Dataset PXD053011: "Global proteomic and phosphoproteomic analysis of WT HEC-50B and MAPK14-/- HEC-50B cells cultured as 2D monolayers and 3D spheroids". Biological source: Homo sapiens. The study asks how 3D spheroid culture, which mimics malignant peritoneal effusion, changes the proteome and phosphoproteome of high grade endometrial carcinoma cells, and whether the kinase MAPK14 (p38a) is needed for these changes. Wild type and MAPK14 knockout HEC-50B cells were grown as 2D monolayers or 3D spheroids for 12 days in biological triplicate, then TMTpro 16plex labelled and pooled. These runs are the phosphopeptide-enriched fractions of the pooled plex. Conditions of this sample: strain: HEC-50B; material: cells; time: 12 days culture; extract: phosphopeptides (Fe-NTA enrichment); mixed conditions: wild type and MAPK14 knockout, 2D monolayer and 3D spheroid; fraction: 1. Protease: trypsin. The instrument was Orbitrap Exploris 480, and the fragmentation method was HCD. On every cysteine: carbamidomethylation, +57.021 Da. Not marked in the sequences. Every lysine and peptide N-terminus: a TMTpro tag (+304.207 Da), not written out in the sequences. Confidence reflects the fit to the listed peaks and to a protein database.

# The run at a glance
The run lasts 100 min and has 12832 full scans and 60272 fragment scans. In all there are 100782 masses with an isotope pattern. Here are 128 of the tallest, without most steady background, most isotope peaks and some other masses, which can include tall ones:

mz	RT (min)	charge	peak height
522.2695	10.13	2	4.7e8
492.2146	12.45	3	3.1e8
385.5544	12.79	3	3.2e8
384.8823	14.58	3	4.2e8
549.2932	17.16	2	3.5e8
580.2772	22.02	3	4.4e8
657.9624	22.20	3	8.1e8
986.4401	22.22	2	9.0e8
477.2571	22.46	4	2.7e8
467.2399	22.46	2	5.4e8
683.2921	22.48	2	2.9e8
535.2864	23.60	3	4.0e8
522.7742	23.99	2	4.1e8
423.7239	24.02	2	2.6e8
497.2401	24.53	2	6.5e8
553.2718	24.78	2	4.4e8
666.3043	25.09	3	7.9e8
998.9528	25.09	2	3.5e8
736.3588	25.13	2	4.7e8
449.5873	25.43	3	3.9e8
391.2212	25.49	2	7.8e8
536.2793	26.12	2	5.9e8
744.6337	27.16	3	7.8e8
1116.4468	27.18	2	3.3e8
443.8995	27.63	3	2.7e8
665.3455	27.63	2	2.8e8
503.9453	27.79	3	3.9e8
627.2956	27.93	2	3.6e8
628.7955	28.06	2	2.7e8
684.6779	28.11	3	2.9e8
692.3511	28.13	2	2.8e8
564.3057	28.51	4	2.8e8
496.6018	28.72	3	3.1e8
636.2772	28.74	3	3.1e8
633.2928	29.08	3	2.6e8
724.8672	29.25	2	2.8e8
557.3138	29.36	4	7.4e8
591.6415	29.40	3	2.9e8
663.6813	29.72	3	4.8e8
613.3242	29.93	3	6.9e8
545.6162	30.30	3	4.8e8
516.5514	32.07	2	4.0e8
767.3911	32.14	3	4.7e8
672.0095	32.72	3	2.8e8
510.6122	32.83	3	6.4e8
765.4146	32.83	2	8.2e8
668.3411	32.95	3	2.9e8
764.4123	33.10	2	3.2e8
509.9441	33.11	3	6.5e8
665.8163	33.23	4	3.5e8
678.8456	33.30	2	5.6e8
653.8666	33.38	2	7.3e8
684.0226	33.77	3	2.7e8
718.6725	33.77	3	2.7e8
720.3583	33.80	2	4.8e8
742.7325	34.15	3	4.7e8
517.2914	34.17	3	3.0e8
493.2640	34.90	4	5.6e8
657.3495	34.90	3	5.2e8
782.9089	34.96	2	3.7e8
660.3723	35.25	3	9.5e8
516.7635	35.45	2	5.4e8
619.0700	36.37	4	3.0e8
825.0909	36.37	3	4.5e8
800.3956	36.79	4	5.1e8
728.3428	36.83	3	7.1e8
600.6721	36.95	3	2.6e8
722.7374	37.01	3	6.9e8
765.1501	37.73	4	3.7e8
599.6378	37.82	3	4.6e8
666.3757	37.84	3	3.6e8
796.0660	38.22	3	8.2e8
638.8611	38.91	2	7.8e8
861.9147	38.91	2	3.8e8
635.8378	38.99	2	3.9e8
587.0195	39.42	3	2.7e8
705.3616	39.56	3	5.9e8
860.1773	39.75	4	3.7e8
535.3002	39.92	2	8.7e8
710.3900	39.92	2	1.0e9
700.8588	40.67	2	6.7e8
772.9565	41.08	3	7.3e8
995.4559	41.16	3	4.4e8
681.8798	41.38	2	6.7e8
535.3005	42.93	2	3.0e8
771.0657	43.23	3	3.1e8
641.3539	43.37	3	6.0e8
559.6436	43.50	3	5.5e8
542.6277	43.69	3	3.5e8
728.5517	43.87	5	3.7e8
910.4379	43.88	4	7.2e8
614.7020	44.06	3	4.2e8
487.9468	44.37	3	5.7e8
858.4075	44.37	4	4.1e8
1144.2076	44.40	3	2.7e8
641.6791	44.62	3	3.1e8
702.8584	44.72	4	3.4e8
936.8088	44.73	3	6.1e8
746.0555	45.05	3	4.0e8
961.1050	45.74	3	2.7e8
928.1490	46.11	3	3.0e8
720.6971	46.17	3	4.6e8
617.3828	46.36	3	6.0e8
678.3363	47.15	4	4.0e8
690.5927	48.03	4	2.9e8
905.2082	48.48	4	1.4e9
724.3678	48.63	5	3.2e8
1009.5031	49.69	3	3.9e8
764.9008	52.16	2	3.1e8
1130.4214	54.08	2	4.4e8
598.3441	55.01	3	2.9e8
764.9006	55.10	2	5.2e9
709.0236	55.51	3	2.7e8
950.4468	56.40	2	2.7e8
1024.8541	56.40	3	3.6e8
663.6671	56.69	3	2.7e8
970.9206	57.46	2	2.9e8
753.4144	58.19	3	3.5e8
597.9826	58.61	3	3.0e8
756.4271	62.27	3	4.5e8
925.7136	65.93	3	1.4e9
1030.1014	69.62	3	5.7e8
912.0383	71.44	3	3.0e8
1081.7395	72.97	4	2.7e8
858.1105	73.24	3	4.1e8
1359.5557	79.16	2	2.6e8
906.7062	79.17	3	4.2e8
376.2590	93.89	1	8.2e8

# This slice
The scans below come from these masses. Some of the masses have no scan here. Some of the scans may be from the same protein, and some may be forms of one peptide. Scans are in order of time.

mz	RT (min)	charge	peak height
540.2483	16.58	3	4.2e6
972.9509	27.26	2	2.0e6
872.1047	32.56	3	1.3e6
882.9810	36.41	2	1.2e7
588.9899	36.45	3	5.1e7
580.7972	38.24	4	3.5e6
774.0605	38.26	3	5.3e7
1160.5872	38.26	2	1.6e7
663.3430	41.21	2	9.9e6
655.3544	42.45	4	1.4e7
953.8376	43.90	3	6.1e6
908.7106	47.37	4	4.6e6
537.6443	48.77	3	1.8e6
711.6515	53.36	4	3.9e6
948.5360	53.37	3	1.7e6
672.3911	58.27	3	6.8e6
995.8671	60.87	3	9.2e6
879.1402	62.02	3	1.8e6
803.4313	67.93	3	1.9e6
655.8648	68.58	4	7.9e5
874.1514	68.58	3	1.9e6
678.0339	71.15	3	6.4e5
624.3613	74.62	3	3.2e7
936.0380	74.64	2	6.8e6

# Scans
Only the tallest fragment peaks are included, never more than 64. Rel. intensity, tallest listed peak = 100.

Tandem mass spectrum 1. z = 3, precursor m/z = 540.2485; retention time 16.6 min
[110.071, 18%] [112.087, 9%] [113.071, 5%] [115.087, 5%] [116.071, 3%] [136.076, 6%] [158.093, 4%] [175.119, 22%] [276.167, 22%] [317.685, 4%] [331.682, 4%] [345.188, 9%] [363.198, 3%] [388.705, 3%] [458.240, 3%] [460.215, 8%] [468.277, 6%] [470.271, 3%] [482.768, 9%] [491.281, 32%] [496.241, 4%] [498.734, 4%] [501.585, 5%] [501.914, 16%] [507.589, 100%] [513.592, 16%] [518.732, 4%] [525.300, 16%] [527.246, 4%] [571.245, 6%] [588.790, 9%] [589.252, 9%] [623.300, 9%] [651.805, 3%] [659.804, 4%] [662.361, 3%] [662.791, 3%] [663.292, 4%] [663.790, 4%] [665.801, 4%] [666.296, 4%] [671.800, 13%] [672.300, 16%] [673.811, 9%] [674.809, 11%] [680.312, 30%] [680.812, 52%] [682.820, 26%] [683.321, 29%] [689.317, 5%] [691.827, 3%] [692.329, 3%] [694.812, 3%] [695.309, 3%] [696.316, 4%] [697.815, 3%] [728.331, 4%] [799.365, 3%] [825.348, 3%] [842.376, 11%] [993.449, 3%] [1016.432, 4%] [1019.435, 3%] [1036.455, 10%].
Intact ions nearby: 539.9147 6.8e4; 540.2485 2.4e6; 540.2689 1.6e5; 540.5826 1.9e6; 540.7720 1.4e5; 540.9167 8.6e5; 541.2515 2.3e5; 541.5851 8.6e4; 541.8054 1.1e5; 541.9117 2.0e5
Identified fragments:
- 175.119: y1+
- 276.167: y2+
- 468.277: b1+
- 525.300: b2+
- 662.361: b3+
- 331.682: b3++
- 388.705: b4++
- 588.790: b7++
- 158.093: y1-NH3+
- 345.188: y3-H3PO4+
- 460.215: y4-H3PO4+
- 589.252: y5-H3PO4+
- 498.734: y8-H3PO4++
- 527.246: y9-H3PO4++
- 458.240: b5-NH3++
- 623.300: b8-H3PO4++
- 663.292: b8-H2O++
- 507.589: precursor-H3PO4+++
- 110.071: imm H
- 112.087: imm R-NH3
- 136.076: imm Y
- 663.790: b8-H2O++ isotope
Leading candidate: YGHNREDS(+79.97)TR
Match probability: 0.99
Runners-up: n/a
Protein: G-protein coupled receptor-associated protein LMBRD2 (LMBRD2, Q68DH5)

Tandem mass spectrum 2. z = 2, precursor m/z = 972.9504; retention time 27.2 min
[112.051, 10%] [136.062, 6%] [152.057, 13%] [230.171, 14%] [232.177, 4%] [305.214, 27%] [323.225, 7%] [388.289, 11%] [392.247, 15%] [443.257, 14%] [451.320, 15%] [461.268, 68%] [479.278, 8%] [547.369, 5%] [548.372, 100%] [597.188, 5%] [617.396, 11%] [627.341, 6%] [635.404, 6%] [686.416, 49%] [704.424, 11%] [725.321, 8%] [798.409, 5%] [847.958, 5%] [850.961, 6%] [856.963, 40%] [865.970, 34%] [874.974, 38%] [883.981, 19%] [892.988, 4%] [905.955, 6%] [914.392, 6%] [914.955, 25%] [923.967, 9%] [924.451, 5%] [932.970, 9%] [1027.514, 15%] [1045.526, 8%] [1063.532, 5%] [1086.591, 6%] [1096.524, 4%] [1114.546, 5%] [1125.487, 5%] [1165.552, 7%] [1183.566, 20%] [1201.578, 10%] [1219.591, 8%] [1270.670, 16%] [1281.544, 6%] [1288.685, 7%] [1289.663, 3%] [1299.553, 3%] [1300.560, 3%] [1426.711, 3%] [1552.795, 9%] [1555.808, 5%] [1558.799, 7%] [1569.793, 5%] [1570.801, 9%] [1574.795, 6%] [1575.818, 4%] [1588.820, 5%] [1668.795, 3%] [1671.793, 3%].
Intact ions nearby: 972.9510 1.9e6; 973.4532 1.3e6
Identified fragments:
- 451.320: y1+
- 548.372: y2+
- 635.404: y3+
- 392.247: b1+
- 914.392: b6+
- 617.396: y3-H2O+
- 704.424: y4-H3PO4+
- 1288.685: y10-H3PO4+
- 461.268: b2-H3PO4+
- 725.321: b4-H2O+
- 1045.526: b8-H3PO4+
- 1125.487: b8-H2O+
- 1299.553: b10-H3PO4+
- 923.967: precursor-H3PO4++
- 305.214: cleaved tag
- 1300.560: b10-H3PO4+ isotope
Leading candidate: SS(+79.97)PSGNTQS(+79.97)SPK
Match probability: 0.50
Runners-up: SS(+79.97)PSGNTQSS(+79.97)PK 0.40
Protein: B-cell CLL/lymphoma 9 protein (BCL9, O00512)

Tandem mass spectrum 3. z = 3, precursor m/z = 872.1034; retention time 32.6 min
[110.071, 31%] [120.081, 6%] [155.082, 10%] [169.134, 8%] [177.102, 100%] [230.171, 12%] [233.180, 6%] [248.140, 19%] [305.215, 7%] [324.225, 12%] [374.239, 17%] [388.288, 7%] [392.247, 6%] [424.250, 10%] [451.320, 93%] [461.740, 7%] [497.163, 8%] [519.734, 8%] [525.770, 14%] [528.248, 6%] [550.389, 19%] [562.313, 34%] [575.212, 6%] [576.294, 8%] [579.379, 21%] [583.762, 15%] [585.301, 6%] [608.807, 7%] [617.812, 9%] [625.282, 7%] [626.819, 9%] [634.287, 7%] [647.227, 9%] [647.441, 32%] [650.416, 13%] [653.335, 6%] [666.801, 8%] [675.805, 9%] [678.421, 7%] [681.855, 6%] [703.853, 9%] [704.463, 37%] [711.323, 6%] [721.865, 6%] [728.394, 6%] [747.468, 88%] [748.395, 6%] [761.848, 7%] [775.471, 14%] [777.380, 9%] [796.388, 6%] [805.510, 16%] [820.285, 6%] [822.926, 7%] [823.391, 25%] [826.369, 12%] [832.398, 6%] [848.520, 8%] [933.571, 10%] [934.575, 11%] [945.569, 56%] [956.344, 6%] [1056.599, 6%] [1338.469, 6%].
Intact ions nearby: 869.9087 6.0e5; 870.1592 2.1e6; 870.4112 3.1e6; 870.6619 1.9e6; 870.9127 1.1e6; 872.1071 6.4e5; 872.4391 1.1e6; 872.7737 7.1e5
Identified fragments:
- 451.320: y1+
- 579.379: y2+
- 650.416: y3+
- 747.468: y4+
- 374.239: y4++
- 848.520: y5+
- 945.569: y6+
- 392.247: b1+
- 519.734: b7++
- 583.762: b8++
- 634.287: b9++
- 1056.599: y7-H2O+
- 562.313: b3-H3PO4+
- 826.369: b5-H2O+
- 585.301: b9-H3PO4++
- 625.282: b9-H2O++
- 675.805: b10-H2O++
- 711.323: b11-H2O++
- 721.865: b12-H3PO4++
- 761.848: b12-H2O++
- 110.071: imm H
- 305.215: cleaved tag
Leading candidate: SST(+79.97)PSHGQTTATEPTPAQK
Match probability: 0.65
Runners-up: SS(+79.97)TPSHGQTTATEPTPAQK 0.25
Protein: B-cell CLL/lymphoma 9 protein (BCL9, O00512)

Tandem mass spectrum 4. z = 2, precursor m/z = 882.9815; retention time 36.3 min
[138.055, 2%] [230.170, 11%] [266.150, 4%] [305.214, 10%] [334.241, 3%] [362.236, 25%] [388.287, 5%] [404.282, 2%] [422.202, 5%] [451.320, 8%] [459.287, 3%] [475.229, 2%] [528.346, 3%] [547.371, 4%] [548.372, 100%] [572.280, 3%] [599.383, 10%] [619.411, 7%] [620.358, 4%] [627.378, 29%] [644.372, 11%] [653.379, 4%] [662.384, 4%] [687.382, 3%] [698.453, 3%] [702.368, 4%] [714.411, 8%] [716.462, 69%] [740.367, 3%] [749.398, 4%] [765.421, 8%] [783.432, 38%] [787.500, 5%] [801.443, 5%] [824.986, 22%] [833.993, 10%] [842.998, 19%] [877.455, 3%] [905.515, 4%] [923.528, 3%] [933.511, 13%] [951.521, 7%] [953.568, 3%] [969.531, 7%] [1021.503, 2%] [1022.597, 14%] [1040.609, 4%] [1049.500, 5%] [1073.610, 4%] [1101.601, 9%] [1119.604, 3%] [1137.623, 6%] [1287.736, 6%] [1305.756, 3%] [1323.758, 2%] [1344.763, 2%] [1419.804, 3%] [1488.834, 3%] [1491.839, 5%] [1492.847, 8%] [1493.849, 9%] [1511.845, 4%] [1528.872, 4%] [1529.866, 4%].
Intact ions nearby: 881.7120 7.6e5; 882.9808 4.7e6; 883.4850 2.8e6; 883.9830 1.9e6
Identified fragments:
- 451.320: y1+
- 548.372: y2+
- 619.411: y3+
- 716.462: y4+
- 787.500: y5+
- 702.368: y11++
- 362.236: b1+
- 459.287: b2+
- 627.378: b4+
- 714.411: b5+
- 1049.500: b8+
- 698.453: y4-H2O+
- 953.568: y7-H3PO4+
- 1040.609: y8-H3PO4+
- 1305.756: y11-H3PO4+
- 653.379: y11-H3PO4++
- 783.432: b6-H3PO4+
- 951.521: b8-H3PO4+
- 1119.604: b10-H3PO4+
- 334.241: a1+
- 528.346: a3+
- 599.383: a4+
- 1021.503: a8+
- 833.993: precursor-H3PO4++
- 266.150: int(PPA)
- 305.214: cleaved tag
Leading candidate: GPPASS(+79.97)PAPAPK
Match probability: 0.99
Runners-up: n/a
Protein: Zyxin (ZYX, Q15942)

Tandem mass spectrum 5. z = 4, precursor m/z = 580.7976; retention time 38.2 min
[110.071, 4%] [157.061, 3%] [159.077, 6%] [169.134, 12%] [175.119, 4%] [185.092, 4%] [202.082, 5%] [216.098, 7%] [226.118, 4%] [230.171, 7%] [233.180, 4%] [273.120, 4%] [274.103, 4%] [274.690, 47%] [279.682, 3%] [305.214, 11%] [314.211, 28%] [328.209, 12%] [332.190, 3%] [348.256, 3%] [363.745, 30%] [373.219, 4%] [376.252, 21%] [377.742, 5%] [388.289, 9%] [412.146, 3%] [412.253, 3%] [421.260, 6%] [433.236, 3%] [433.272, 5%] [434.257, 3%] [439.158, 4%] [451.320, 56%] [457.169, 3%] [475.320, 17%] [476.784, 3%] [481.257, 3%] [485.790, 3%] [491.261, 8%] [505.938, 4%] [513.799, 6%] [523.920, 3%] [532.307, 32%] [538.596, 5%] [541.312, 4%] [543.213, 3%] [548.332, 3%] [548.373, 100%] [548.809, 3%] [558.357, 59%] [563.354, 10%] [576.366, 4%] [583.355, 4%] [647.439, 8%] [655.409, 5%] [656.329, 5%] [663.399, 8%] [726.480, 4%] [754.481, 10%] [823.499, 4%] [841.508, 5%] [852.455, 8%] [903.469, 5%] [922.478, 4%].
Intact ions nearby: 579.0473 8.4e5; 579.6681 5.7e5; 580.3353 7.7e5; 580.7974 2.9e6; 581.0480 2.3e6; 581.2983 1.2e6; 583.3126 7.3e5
Identified fragments:
- 451.320: y1+
- 548.373: y2+
- 274.690: y2++
- 663.399: y3+
- 376.252: b1+
- 475.320: b2+
- 656.329: b3+
- 852.455: b5+
- 558.357: b3-H3PO4+
- 655.409: b4-H3PO4+
- 754.481: b5-H3PO4+
- 841.508: b6-H3PO4+
- 348.256: a1+
- 159.077: int(SA)
- 202.082: int(SN)
- 216.098: int(SQ)
- 273.120: int(SQG)
- 274.103: int(SAD)
- 305.214: cleaved tag
Leading candidate: AVT(+79.97)PVSQGSNSSSADPK
Match probability: 0.99
Runners-up: n/a
Protein: B-cell CLL/lymphoma 9 protein (BCL9, O00512)

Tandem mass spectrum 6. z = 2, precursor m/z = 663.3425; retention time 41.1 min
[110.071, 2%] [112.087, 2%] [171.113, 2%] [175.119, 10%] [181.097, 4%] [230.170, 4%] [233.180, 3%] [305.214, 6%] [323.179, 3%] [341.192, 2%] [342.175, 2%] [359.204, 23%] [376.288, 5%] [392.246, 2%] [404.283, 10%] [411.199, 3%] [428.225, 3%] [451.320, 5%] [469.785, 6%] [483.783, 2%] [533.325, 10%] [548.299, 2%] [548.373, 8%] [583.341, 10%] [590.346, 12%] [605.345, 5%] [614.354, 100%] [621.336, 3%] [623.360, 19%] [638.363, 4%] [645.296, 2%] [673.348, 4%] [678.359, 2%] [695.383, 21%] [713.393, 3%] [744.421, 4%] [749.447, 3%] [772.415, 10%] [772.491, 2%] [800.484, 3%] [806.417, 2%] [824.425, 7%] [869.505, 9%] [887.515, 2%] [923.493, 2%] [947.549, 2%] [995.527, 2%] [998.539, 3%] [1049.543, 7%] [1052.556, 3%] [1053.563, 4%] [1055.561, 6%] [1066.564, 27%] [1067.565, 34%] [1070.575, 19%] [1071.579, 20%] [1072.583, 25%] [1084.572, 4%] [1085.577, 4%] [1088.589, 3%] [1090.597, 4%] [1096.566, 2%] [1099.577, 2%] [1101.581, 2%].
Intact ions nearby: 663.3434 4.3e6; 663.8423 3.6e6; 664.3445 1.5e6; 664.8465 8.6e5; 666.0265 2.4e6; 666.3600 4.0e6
Identified fragments:
- 175.119: y1+
- 359.204: y3+
- 404.283: b1+
- 533.325: b2+
- 590.346: b3+
- 800.484: b5+
- 341.192: y3-H2O+
- 342.175: y3-NH3+
- 428.225: y4-H3PO4+
- 638.363: y6-H3PO4+
- 695.383: y7-H3PO4+
- 824.425: y8-H3PO4+
- 869.505: b6-H3PO4+
- 376.288: a1+
- 772.491: a5+
- 614.354: precursor-H3PO4++
- 112.087: imm R-NH3
- 305.214: cleaved tag
Leading candidate: VEGPLS(+79.97)PSR
Match probability: 0.99
Runners-up: n/a
Protein: B-cell CLL/lymphoma 9 protein (BCL9, O00512)

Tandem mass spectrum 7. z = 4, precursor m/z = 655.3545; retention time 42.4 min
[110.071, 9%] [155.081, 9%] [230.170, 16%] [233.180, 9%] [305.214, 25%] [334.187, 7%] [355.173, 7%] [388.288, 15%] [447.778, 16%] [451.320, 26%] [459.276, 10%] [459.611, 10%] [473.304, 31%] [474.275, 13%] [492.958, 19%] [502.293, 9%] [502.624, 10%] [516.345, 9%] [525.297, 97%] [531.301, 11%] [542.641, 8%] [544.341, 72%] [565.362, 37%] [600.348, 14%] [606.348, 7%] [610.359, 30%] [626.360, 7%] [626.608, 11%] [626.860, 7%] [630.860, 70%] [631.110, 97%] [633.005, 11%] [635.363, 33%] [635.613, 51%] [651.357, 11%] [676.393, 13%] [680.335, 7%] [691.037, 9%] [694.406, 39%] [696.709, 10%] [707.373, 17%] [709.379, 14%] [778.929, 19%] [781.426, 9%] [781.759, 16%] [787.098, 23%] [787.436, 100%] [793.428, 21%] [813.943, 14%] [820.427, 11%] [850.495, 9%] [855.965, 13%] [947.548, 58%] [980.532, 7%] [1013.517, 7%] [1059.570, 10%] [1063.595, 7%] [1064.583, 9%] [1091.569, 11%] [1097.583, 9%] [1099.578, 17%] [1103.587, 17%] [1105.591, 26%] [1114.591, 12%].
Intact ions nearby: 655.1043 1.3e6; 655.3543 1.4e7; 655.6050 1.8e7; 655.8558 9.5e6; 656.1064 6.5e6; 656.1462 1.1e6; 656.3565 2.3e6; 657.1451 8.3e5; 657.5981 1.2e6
Identified fragments:
- 451.320: y1+
- 565.362: y2+
- 694.406: y3+
- 850.495: y5+
- 947.548: y6+
- 474.275: y6++
- 473.304: b2+
- 544.341: b3+
- 447.778: b6++
- 610.359: b9++
- 459.276: b10+++
- 502.293: b11+++
- 676.393: y3-H2O+
- 651.357: y9-H3PO4++
- 813.943: y12-H3PO4++
- 787.436: b12-H3PO4++
- 516.345: a3+
- 630.860: precursor-H3PO4++++
- 155.081: int(PG)
- 305.214: cleaved tag
- 459.611: b10+++ isotope
- 502.624: b11+++ isotope
- 631.110: precursor-H3PO4++++ isotope
Leading candidate: PAAPPRPLDRES(+79.97)PGVENK
Match probability: 0.99
Runners-up: n/a
Protein: B-cell CLL/lymphoma 9 protein (BCL9, O00512)

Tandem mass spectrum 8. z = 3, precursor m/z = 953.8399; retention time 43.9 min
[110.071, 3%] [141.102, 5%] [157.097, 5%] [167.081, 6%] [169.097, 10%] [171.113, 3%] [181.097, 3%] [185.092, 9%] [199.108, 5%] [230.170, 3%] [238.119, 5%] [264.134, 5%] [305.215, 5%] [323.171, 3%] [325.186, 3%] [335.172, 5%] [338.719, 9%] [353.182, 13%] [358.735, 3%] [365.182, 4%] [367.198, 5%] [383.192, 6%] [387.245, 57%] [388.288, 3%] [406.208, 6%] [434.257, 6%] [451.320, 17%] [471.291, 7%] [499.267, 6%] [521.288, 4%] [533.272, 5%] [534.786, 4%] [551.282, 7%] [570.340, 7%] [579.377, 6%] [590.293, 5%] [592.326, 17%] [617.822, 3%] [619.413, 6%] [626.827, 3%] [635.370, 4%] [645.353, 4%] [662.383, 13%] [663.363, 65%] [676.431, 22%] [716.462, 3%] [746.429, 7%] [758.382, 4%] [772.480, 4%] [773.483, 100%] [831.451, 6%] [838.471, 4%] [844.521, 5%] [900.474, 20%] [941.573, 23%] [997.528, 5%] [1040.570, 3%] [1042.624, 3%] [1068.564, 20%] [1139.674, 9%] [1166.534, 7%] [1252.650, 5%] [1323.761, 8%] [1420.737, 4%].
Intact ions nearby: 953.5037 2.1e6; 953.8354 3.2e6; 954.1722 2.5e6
Identified fragments: none
Leading candidate: not identified

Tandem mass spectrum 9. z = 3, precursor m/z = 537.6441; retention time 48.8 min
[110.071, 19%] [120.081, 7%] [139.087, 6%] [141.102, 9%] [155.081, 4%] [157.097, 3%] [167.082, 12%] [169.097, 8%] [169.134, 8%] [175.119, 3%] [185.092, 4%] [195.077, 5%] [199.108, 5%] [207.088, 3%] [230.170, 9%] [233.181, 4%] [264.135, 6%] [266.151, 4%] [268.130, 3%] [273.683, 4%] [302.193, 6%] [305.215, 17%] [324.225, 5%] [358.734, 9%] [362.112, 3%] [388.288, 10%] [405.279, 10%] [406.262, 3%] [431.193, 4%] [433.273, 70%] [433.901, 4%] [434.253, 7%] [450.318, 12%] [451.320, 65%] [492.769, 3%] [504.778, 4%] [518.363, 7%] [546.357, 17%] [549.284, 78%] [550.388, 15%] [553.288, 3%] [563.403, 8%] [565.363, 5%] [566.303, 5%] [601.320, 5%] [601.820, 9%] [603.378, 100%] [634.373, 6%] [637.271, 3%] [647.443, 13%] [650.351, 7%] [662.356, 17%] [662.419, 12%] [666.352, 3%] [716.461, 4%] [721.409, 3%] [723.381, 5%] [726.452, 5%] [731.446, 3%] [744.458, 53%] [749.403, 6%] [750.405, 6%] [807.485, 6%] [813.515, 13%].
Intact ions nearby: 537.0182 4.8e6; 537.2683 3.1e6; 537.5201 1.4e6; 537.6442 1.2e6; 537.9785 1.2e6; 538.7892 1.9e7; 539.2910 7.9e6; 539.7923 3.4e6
Identified fragments:
- 451.320: y1+
- 550.388: y2+
- 647.443: y3+
- 324.225: y3++
- 504.778: y6++
- 433.273: b1+
- 546.357: b2+
- 603.378: b3+
- 716.461: y4-H3PO4+
- 358.734: y4-H3PO4++
- 813.515: y5-H3PO4+
- 405.279: a1+
- 518.363: a2+
- 155.081: int(GP)
- 362.112: int(PPS(+79.97))
- 305.215: cleaved tag
Leading candidate: QLGPPS(+79.97)PVK
Match probability: 0.99
Runners-up: n/a
Protein: Securin (PTTG1, O95997) (or a close relative)

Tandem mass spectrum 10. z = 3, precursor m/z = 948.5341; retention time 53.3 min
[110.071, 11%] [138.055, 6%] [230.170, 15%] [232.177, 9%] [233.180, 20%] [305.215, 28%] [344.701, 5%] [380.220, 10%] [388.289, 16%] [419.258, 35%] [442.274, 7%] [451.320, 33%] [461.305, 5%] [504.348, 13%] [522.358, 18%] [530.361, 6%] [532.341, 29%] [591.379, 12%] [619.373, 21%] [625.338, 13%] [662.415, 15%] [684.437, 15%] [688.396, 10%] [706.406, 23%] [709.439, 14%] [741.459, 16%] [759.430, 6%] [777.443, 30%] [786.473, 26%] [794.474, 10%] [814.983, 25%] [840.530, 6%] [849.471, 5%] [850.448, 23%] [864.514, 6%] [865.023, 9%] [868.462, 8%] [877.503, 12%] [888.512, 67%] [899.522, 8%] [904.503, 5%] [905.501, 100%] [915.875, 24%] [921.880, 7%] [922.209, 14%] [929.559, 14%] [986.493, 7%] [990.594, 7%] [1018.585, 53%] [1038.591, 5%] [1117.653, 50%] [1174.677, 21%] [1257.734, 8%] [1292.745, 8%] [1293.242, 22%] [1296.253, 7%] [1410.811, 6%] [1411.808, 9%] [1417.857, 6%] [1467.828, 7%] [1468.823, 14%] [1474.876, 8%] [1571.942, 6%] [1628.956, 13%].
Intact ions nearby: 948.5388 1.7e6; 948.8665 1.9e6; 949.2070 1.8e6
Identified fragments:
- 451.320: y1+
- 522.358: y2+
- 986.493: y6+
- 419.258: b1+
- 532.341: b2+
- 619.373: b3+
- 706.406: b4+
- 777.443: b5+
- 905.501: b6+
- 1018.585: b7+
- 1117.653: b8+
- 1174.677: b9+
- 929.559: b13++
- 662.415: y4-H3PO4+
- 888.512: y6-H3PO4+
- 1417.857: y8-H3PO4+
- 709.439: y8-H3PO4++
- 1474.876: y9-H3PO4+
- 1571.942: y10-H3PO4+
- 786.473: y10-H3PO4++
- 1628.956: y11-H3PO4+
- 814.983: y11-H3PO4++
- 864.514: y12-H3PO4++
- 904.503: y12-H2O++
- 688.396: b4-H2O+
- 759.430: b5-H2O+
- 504.348: a2+
- 591.379: a3+
- 877.503: a6+
- 990.594: a7+
- 915.875: precursor-H3PO4+++
- 530.361: int(PK)
- 684.437: int(PGPK)
- 305.215: cleaved tag
- 865.023: y12-H3PO4++ isotope
Leading candidate: NISSAQIVGPGPKPEAS(+79.97)AK
Match probability: 0.99
Runners-up: n/a
Protein: IST1 homolog (IST1, P53990)

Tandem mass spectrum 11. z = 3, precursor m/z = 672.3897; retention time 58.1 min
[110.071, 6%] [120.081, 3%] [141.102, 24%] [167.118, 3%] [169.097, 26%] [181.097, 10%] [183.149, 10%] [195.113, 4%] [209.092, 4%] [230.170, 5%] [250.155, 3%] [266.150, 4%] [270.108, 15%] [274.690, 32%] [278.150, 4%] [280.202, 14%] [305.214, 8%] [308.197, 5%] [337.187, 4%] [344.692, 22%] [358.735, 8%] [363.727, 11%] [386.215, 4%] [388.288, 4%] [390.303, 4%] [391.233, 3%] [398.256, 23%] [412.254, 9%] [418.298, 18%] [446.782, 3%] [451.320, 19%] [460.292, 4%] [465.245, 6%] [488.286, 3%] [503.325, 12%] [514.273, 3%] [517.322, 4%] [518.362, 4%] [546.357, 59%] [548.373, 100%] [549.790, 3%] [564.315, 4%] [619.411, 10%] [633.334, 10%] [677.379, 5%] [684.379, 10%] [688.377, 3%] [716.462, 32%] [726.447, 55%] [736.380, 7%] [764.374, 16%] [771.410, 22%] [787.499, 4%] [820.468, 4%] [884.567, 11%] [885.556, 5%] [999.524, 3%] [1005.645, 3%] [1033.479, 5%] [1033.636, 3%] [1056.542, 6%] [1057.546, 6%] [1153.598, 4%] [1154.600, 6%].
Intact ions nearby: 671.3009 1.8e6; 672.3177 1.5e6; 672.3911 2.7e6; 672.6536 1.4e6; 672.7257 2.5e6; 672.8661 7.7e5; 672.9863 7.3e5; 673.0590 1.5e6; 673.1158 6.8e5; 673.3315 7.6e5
Identified fragments:
- 451.320: y1+
- 548.373: y2+
- 274.690: y2++
- 619.411: y3+
- 716.462: y4+
- 358.735: y4++
- 787.499: y5+
- 418.298: b1+
- 546.357: b2+
- 726.447: b4-H3PO4+
- 1033.636: b7-H3PO4+
- 390.303: a1+
- 518.362: a2+
- 141.102: int(PA-CO)
- 167.118: int(PP-CO)
- 169.097: int(PA)
- 195.113: int(PP)
- 266.150: int(PAP)
- 308.197: int(PPI)
- 337.187: int(PAPA)
- 305.214: cleaved tag
Leading candidate: LQPT(+79.97)PPIPAPAPK
Match probability: 0.99
Runners-up: n/a
Protein: B-cell CLL/lymphoma 9 protein (BCL9, O00512)

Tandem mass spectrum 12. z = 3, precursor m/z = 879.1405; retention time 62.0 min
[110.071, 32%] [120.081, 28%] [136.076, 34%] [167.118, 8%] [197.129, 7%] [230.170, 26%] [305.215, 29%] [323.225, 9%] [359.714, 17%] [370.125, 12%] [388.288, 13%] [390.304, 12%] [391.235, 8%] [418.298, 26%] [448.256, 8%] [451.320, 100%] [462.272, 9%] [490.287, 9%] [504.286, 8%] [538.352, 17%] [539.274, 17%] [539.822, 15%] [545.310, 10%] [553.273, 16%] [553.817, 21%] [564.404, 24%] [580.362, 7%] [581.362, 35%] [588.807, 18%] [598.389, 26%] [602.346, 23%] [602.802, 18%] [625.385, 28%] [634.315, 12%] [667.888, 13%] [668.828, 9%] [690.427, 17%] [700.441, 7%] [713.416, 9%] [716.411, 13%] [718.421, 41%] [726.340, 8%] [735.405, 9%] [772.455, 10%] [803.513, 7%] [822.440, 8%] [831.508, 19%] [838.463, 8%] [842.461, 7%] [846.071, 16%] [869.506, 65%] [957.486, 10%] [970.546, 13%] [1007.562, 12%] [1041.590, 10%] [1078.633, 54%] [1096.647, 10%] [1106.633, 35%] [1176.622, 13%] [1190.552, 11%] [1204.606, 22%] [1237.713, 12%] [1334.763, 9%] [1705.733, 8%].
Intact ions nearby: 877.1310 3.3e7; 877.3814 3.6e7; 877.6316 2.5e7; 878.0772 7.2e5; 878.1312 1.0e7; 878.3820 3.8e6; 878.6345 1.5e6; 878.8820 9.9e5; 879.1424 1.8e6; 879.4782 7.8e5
Identified fragments:
- 451.320: y1+
- 538.352: y2+
- 625.385: y3+
- 772.455: y4+
- 869.506: y5+
- 970.546: y6+
- 1041.590: y7+
- 1237.713: y9+
- 1334.763: y10+
- 667.888: y10++
- 716.411: y11++
- 553.273: b7++
- 1204.606: b8+
- 602.802: b8++
- 700.441: b4-H2O+
- 1007.562: b7-H3PO4+
- 504.286: b7-H3PO4++
- 1106.633: b8-H3PO4+
- 553.817: b8-H3PO4++
- 602.346: b9-H3PO4++
- 197.129: int(VP)
- 391.235: int(VPPP)
- 462.272: int(PPPVA)
- 120.081: imm F
- 136.076: imm Y
- 305.215: cleaved tag
Leading candidate: ARVSS(+79.97)GYVPPPVATPFSSK
Match probability: 0.60
Runners-up: ARVS(+79.97)SGYVPPPVATPFSSK 0.40
Protein: Zyxin (ZYX, Q15942)

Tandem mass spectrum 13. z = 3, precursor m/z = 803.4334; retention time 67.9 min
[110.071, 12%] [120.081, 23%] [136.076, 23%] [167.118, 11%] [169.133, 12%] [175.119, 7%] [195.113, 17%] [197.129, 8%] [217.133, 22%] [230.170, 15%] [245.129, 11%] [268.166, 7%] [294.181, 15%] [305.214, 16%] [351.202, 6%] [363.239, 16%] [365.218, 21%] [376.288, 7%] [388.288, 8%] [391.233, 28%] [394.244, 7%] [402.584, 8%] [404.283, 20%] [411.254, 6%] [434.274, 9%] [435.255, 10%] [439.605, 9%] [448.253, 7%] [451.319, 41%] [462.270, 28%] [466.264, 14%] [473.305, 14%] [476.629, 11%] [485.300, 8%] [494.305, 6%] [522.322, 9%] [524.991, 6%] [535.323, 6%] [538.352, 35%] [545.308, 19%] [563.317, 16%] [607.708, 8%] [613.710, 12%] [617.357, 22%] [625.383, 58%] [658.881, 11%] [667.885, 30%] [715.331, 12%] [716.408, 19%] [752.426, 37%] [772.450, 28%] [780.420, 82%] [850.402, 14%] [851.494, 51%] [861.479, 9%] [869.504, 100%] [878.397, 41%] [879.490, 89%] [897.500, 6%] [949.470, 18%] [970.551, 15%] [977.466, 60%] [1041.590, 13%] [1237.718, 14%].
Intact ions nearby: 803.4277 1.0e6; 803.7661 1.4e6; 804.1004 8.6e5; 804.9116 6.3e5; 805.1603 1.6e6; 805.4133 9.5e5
Identified fragments:
- 451.319: y1+
- 538.352: y2+
- 625.383: y3+
- 772.450: y4+
- 869.504: y5+
- 435.255: y5++
- 970.551: y6+
- 1041.590: y7+
- 1237.718: y9+
- 667.885: y10++
- 716.408: y11++
- 404.283: b1+
- 715.331: b4+
- 878.397: b5+
- 977.466: b6+
- 851.494: y5-H2O+
- 658.881: y10-H2O++
- 473.305: b2-H3PO4+
- 617.357: b4-H3PO4+
- 780.420: b5-H3PO4+
- 879.490: b6-H3PO4+
- 376.288: a1+
- 850.402: a5+
- 949.470: a6+
- 167.118: int(PP-CO)
- 169.133: int(VP-CO)
- 195.113: int(PP)
- 197.129: int(VP)
- 217.133: int(PF-CO)
- 245.129: int(PF)
- 268.166: int(PVA)
- 294.181: int(VPP)
- 365.218: int(PPVA)
- 391.233: int(VPPP)
- 462.270: int(PPPVA)
- 466.264: int(PPVAT)
- 563.317: int(PPPVAT)
- 120.081: imm F
- 136.076: imm Y
- 305.214: cleaved tag
Leading candidate: VS(+79.97)SGYVPPPVATPFSSK
Match probability: 0.80
Runners-up: VSS(+79.97)GYVPPPVATPFSSK 0.20
Protein: Zyxin (ZYX, Q15942)

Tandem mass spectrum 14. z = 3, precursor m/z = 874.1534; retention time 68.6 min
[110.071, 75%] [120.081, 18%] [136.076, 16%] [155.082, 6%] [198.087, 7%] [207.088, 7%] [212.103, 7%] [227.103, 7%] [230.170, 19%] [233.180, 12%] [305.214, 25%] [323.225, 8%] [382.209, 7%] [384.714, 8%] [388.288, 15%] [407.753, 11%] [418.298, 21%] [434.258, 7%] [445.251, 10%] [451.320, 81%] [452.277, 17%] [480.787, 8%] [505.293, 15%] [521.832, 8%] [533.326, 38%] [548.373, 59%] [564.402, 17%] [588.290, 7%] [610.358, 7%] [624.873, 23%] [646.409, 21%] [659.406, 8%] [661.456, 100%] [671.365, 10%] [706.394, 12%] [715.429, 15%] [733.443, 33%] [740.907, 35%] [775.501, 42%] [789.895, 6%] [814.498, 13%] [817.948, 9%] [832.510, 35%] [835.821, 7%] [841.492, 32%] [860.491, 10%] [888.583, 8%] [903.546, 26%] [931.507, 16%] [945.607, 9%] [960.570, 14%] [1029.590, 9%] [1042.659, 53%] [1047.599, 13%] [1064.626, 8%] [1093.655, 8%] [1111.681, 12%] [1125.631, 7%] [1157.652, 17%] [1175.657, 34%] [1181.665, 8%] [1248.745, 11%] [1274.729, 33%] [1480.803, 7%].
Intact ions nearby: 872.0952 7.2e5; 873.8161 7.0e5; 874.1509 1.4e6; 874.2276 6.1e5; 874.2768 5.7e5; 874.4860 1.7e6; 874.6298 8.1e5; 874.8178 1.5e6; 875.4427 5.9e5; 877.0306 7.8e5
Identified fragments:
- 451.320: y1+
- 564.402: y2+
- 661.456: y3+
- 775.501: y4+
- 888.583: y5+
- 945.607: y6+
- 1042.659: y7+
- 521.832: y7++
- 418.298: b1+
- 533.326: b2+
- 646.409: b3+
- 733.443: b4+
- 832.510: b5+
- 903.546: b6+
- 960.570: b7+
- 1047.599: b8+
- 1175.657: b9+
- 1274.729: b10+
- 706.394: b11++
- 789.895: b12++
- 1111.681: y8-H3PO4+
- 1248.745: y9-H3PO4+
- 624.873: y9-H3PO4++
- 715.429: b4-H2O+
- 814.498: b5-H2O+
- 1029.590: b8-H2O+
- 1157.652: b9-H2O+
- 1480.803: b12-H3PO4+
- 740.907: b12-H3PO4++
- 817.948: b14-H3PO4++
- 931.507: b16-H3PO4++
- 841.492: precursor-H3PO4+++
- 155.082: int(PG)
- 212.103: int(NP)
- 382.209: int(PGIN)
- 110.071: imm H
- 305.214: cleaved tag
Leading candidate: LDISVAGSQVHS(+79.97)PGINPLK
Match probability: 0.99
Runners-up: n/a
Protein: B-cell CLL/lymphoma 9 protein (BCL9, O00512)

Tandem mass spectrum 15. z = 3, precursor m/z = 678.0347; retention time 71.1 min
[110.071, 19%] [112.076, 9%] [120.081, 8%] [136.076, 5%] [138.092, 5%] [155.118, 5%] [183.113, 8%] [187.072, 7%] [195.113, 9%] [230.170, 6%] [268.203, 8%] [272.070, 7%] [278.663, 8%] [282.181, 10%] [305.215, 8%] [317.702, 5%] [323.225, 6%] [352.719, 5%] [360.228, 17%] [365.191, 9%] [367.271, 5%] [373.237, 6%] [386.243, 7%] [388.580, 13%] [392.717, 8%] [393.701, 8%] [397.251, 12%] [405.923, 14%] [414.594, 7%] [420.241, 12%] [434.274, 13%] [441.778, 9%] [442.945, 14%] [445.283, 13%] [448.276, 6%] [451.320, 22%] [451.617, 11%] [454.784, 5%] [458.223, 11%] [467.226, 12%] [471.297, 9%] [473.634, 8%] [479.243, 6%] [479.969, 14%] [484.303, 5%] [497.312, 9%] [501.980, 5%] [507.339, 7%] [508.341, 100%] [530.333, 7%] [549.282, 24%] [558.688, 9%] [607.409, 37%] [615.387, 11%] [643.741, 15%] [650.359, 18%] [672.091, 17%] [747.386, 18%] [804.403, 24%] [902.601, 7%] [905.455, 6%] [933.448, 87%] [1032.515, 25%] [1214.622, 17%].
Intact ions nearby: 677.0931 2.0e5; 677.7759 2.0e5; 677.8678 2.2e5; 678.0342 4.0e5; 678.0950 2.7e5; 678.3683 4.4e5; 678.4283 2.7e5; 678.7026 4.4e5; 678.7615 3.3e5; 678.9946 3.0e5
Identified fragments:
- 451.320: y1+
- 508.341: y2+
- 607.409: y3+
- 420.241: b1+
- 549.282: b2+
- 747.386: b4+
- 804.403: b5+
- 933.448: b6+
- 1032.515: b7+
- 902.601: y6-H3PO4+
- 1214.622: b9-H3PO4+
- 905.455: a6+
- 187.072: int(GE)
- 305.215: cleaved tag
Leading candidate: DEPTGEVLS(+79.97)LVGK
Match probability: 0.99
Runners-up: n/a
Protein: U5 small nuclear ribonucleoprotein 200 kDa helicase (SNRNP200, O75643)

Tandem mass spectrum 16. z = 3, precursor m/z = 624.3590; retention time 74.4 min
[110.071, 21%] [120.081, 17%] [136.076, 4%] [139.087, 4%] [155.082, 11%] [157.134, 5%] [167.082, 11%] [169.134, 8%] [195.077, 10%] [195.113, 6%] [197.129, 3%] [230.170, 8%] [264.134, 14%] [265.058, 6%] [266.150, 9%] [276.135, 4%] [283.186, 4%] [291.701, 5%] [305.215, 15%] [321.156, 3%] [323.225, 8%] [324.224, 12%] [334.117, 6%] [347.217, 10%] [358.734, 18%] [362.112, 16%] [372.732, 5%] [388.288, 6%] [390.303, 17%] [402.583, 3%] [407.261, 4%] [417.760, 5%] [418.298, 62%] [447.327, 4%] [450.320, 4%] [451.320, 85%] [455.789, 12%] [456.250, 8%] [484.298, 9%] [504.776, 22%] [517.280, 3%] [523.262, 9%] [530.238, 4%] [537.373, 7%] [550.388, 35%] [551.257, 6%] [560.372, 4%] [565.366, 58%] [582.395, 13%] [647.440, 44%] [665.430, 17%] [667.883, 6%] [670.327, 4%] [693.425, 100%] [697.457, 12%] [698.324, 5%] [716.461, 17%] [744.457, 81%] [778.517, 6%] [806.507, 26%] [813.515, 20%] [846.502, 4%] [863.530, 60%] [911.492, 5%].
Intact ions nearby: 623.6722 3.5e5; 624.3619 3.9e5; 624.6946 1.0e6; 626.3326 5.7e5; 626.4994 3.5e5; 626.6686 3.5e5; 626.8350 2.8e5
Relative to scan 9, the neutral mass is about 260.14 Da heavier. The peaks in common include scan 9's y1+, y2+, y3+, y3++ and y6++. Shifted by that mass: that scan's b1+ to 693.425 (b3+ here), b2+ to 806.507 (b4+ here), b3+ to 863.530 (b5+ here).
Identified fragments:
- 451.320: y1+
- 550.388: y2+
- 647.440: y3+
- 324.224: y3++
- 911.492: y5+
- 456.250: y5++
- 504.776: y6++
- 418.298: b1+
- 565.366: b2+
- 693.425: b3+
- 806.507: b4+
- 863.530: b5+
- 716.461: y4-H3PO4+
- 358.734: y4-H3PO4++
- 813.515: y5-H3PO4+
- 407.261: y5-H3PO4++
- 455.789: y6-H3PO4++
- 484.298: y7-H3PO4++
- 846.502: b5-NH3+
- 390.303: a1+
- 537.373: a2+
- 665.430: a3+
- 778.517: a4+
- 155.082: int(GP)
- 169.134: int(PV-CO)
- 195.113: int(PP)
- 197.129: int(PV)
- 265.058: int(PS(+79.97))
- 276.135: int(FQ)
- 362.112: int(PPS(+79.97))
- 120.081: imm F
- 305.215: cleaved tag
Leading candidate: LFQLGPPS(+79.97)PVK
Match probability: 0.99
Runners-up: n/a
Protein: Securin (PTTG1, O95997) (or a close relative)

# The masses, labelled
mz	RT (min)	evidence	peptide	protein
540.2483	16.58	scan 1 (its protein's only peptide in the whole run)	YGHNREDS(+79.97)TR	LMBRD2 (rests on one peptide)
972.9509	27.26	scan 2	SS(+79.97)PSGNTQS(+79.97)SPK (site uncertain)	BCL9
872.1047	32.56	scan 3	SST(+79.97)PSHGQTTATEPTPAQK (site uncertain)	BCL9
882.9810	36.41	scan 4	GPPASS(+79.97)PAPAPK	ZYX
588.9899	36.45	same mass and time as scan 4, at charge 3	GPPASS(+79.97)PAPAPK	ZYX
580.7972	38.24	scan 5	AVT(+79.97)PVSQGSNSSSADPK	BCL9
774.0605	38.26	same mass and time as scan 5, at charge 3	AVT(+79.97)PVSQGSNSSSADPK	BCL9
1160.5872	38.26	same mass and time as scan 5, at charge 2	AVT(+79.97)PVSQGSNSSSADPK	BCL9
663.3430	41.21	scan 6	VEGPLS(+79.97)PSR	BCL9
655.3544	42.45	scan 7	PAAPPRPLDRES(+79.97)PGVENK	BCL9
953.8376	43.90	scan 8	not assigned	-
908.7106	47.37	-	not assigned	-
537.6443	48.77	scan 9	QLGPPS(+79.97)PVK	PTTG1 (or a close relative)
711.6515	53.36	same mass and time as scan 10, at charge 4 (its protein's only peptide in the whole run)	NISSAQIVGPGPKPEAS(+79.97)AK	IST1 (rests on one peptide)
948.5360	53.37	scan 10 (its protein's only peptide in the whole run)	NISSAQIVGPGPKPEAS(+79.97)AK	IST1 (rests on one peptide)
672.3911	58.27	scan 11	LQPT(+79.97)PPIPAPAPK	BCL9
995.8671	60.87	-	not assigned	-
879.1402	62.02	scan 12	ARVSS(+79.97)GYVPPPVATPFSSK (site uncertain)	ZYX
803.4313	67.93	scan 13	VS(+79.97)SGYVPPPVATPFSSK (site uncertain)	ZYX
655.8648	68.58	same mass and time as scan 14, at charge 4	LDISVAGSQVHS(+79.97)PGINPLK	BCL9
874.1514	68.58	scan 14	LDISVAGSQVHS(+79.97)PGINPLK	BCL9
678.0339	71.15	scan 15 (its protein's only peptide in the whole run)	DEPTGEVLS(+79.97)LVGK	SNRNP200 (rests on one peptide)
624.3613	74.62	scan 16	LFQLGPPS(+79.97)PVK	PTTG1 (or a close relative)
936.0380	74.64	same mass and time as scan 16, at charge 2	LFQLGPPS(+79.97)PVK	PTTG1 (or a close relative)

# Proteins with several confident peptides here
- Scans 2, 3, 5, 6, 7, 11 and 14: 7 peptides of B-cell CLL/lymphoma 9 protein (BCL9, O00512). These scans cover residues 10-21, 153-171, 254-284, 313-329, 682-690 and 846-864 of its 1426 residues.
- Scans 4, 12 and 13: 3 peptides of Zyxin (ZYX, Q15942). These scans cover residues 166-184 and 254-265 of its 572 residues.
- Scans 9 and 16: 2 peptides of Securin (PTTG1, O95997). These scans cover residues 158-168 of its 202 residues. Each could also come from a close relative.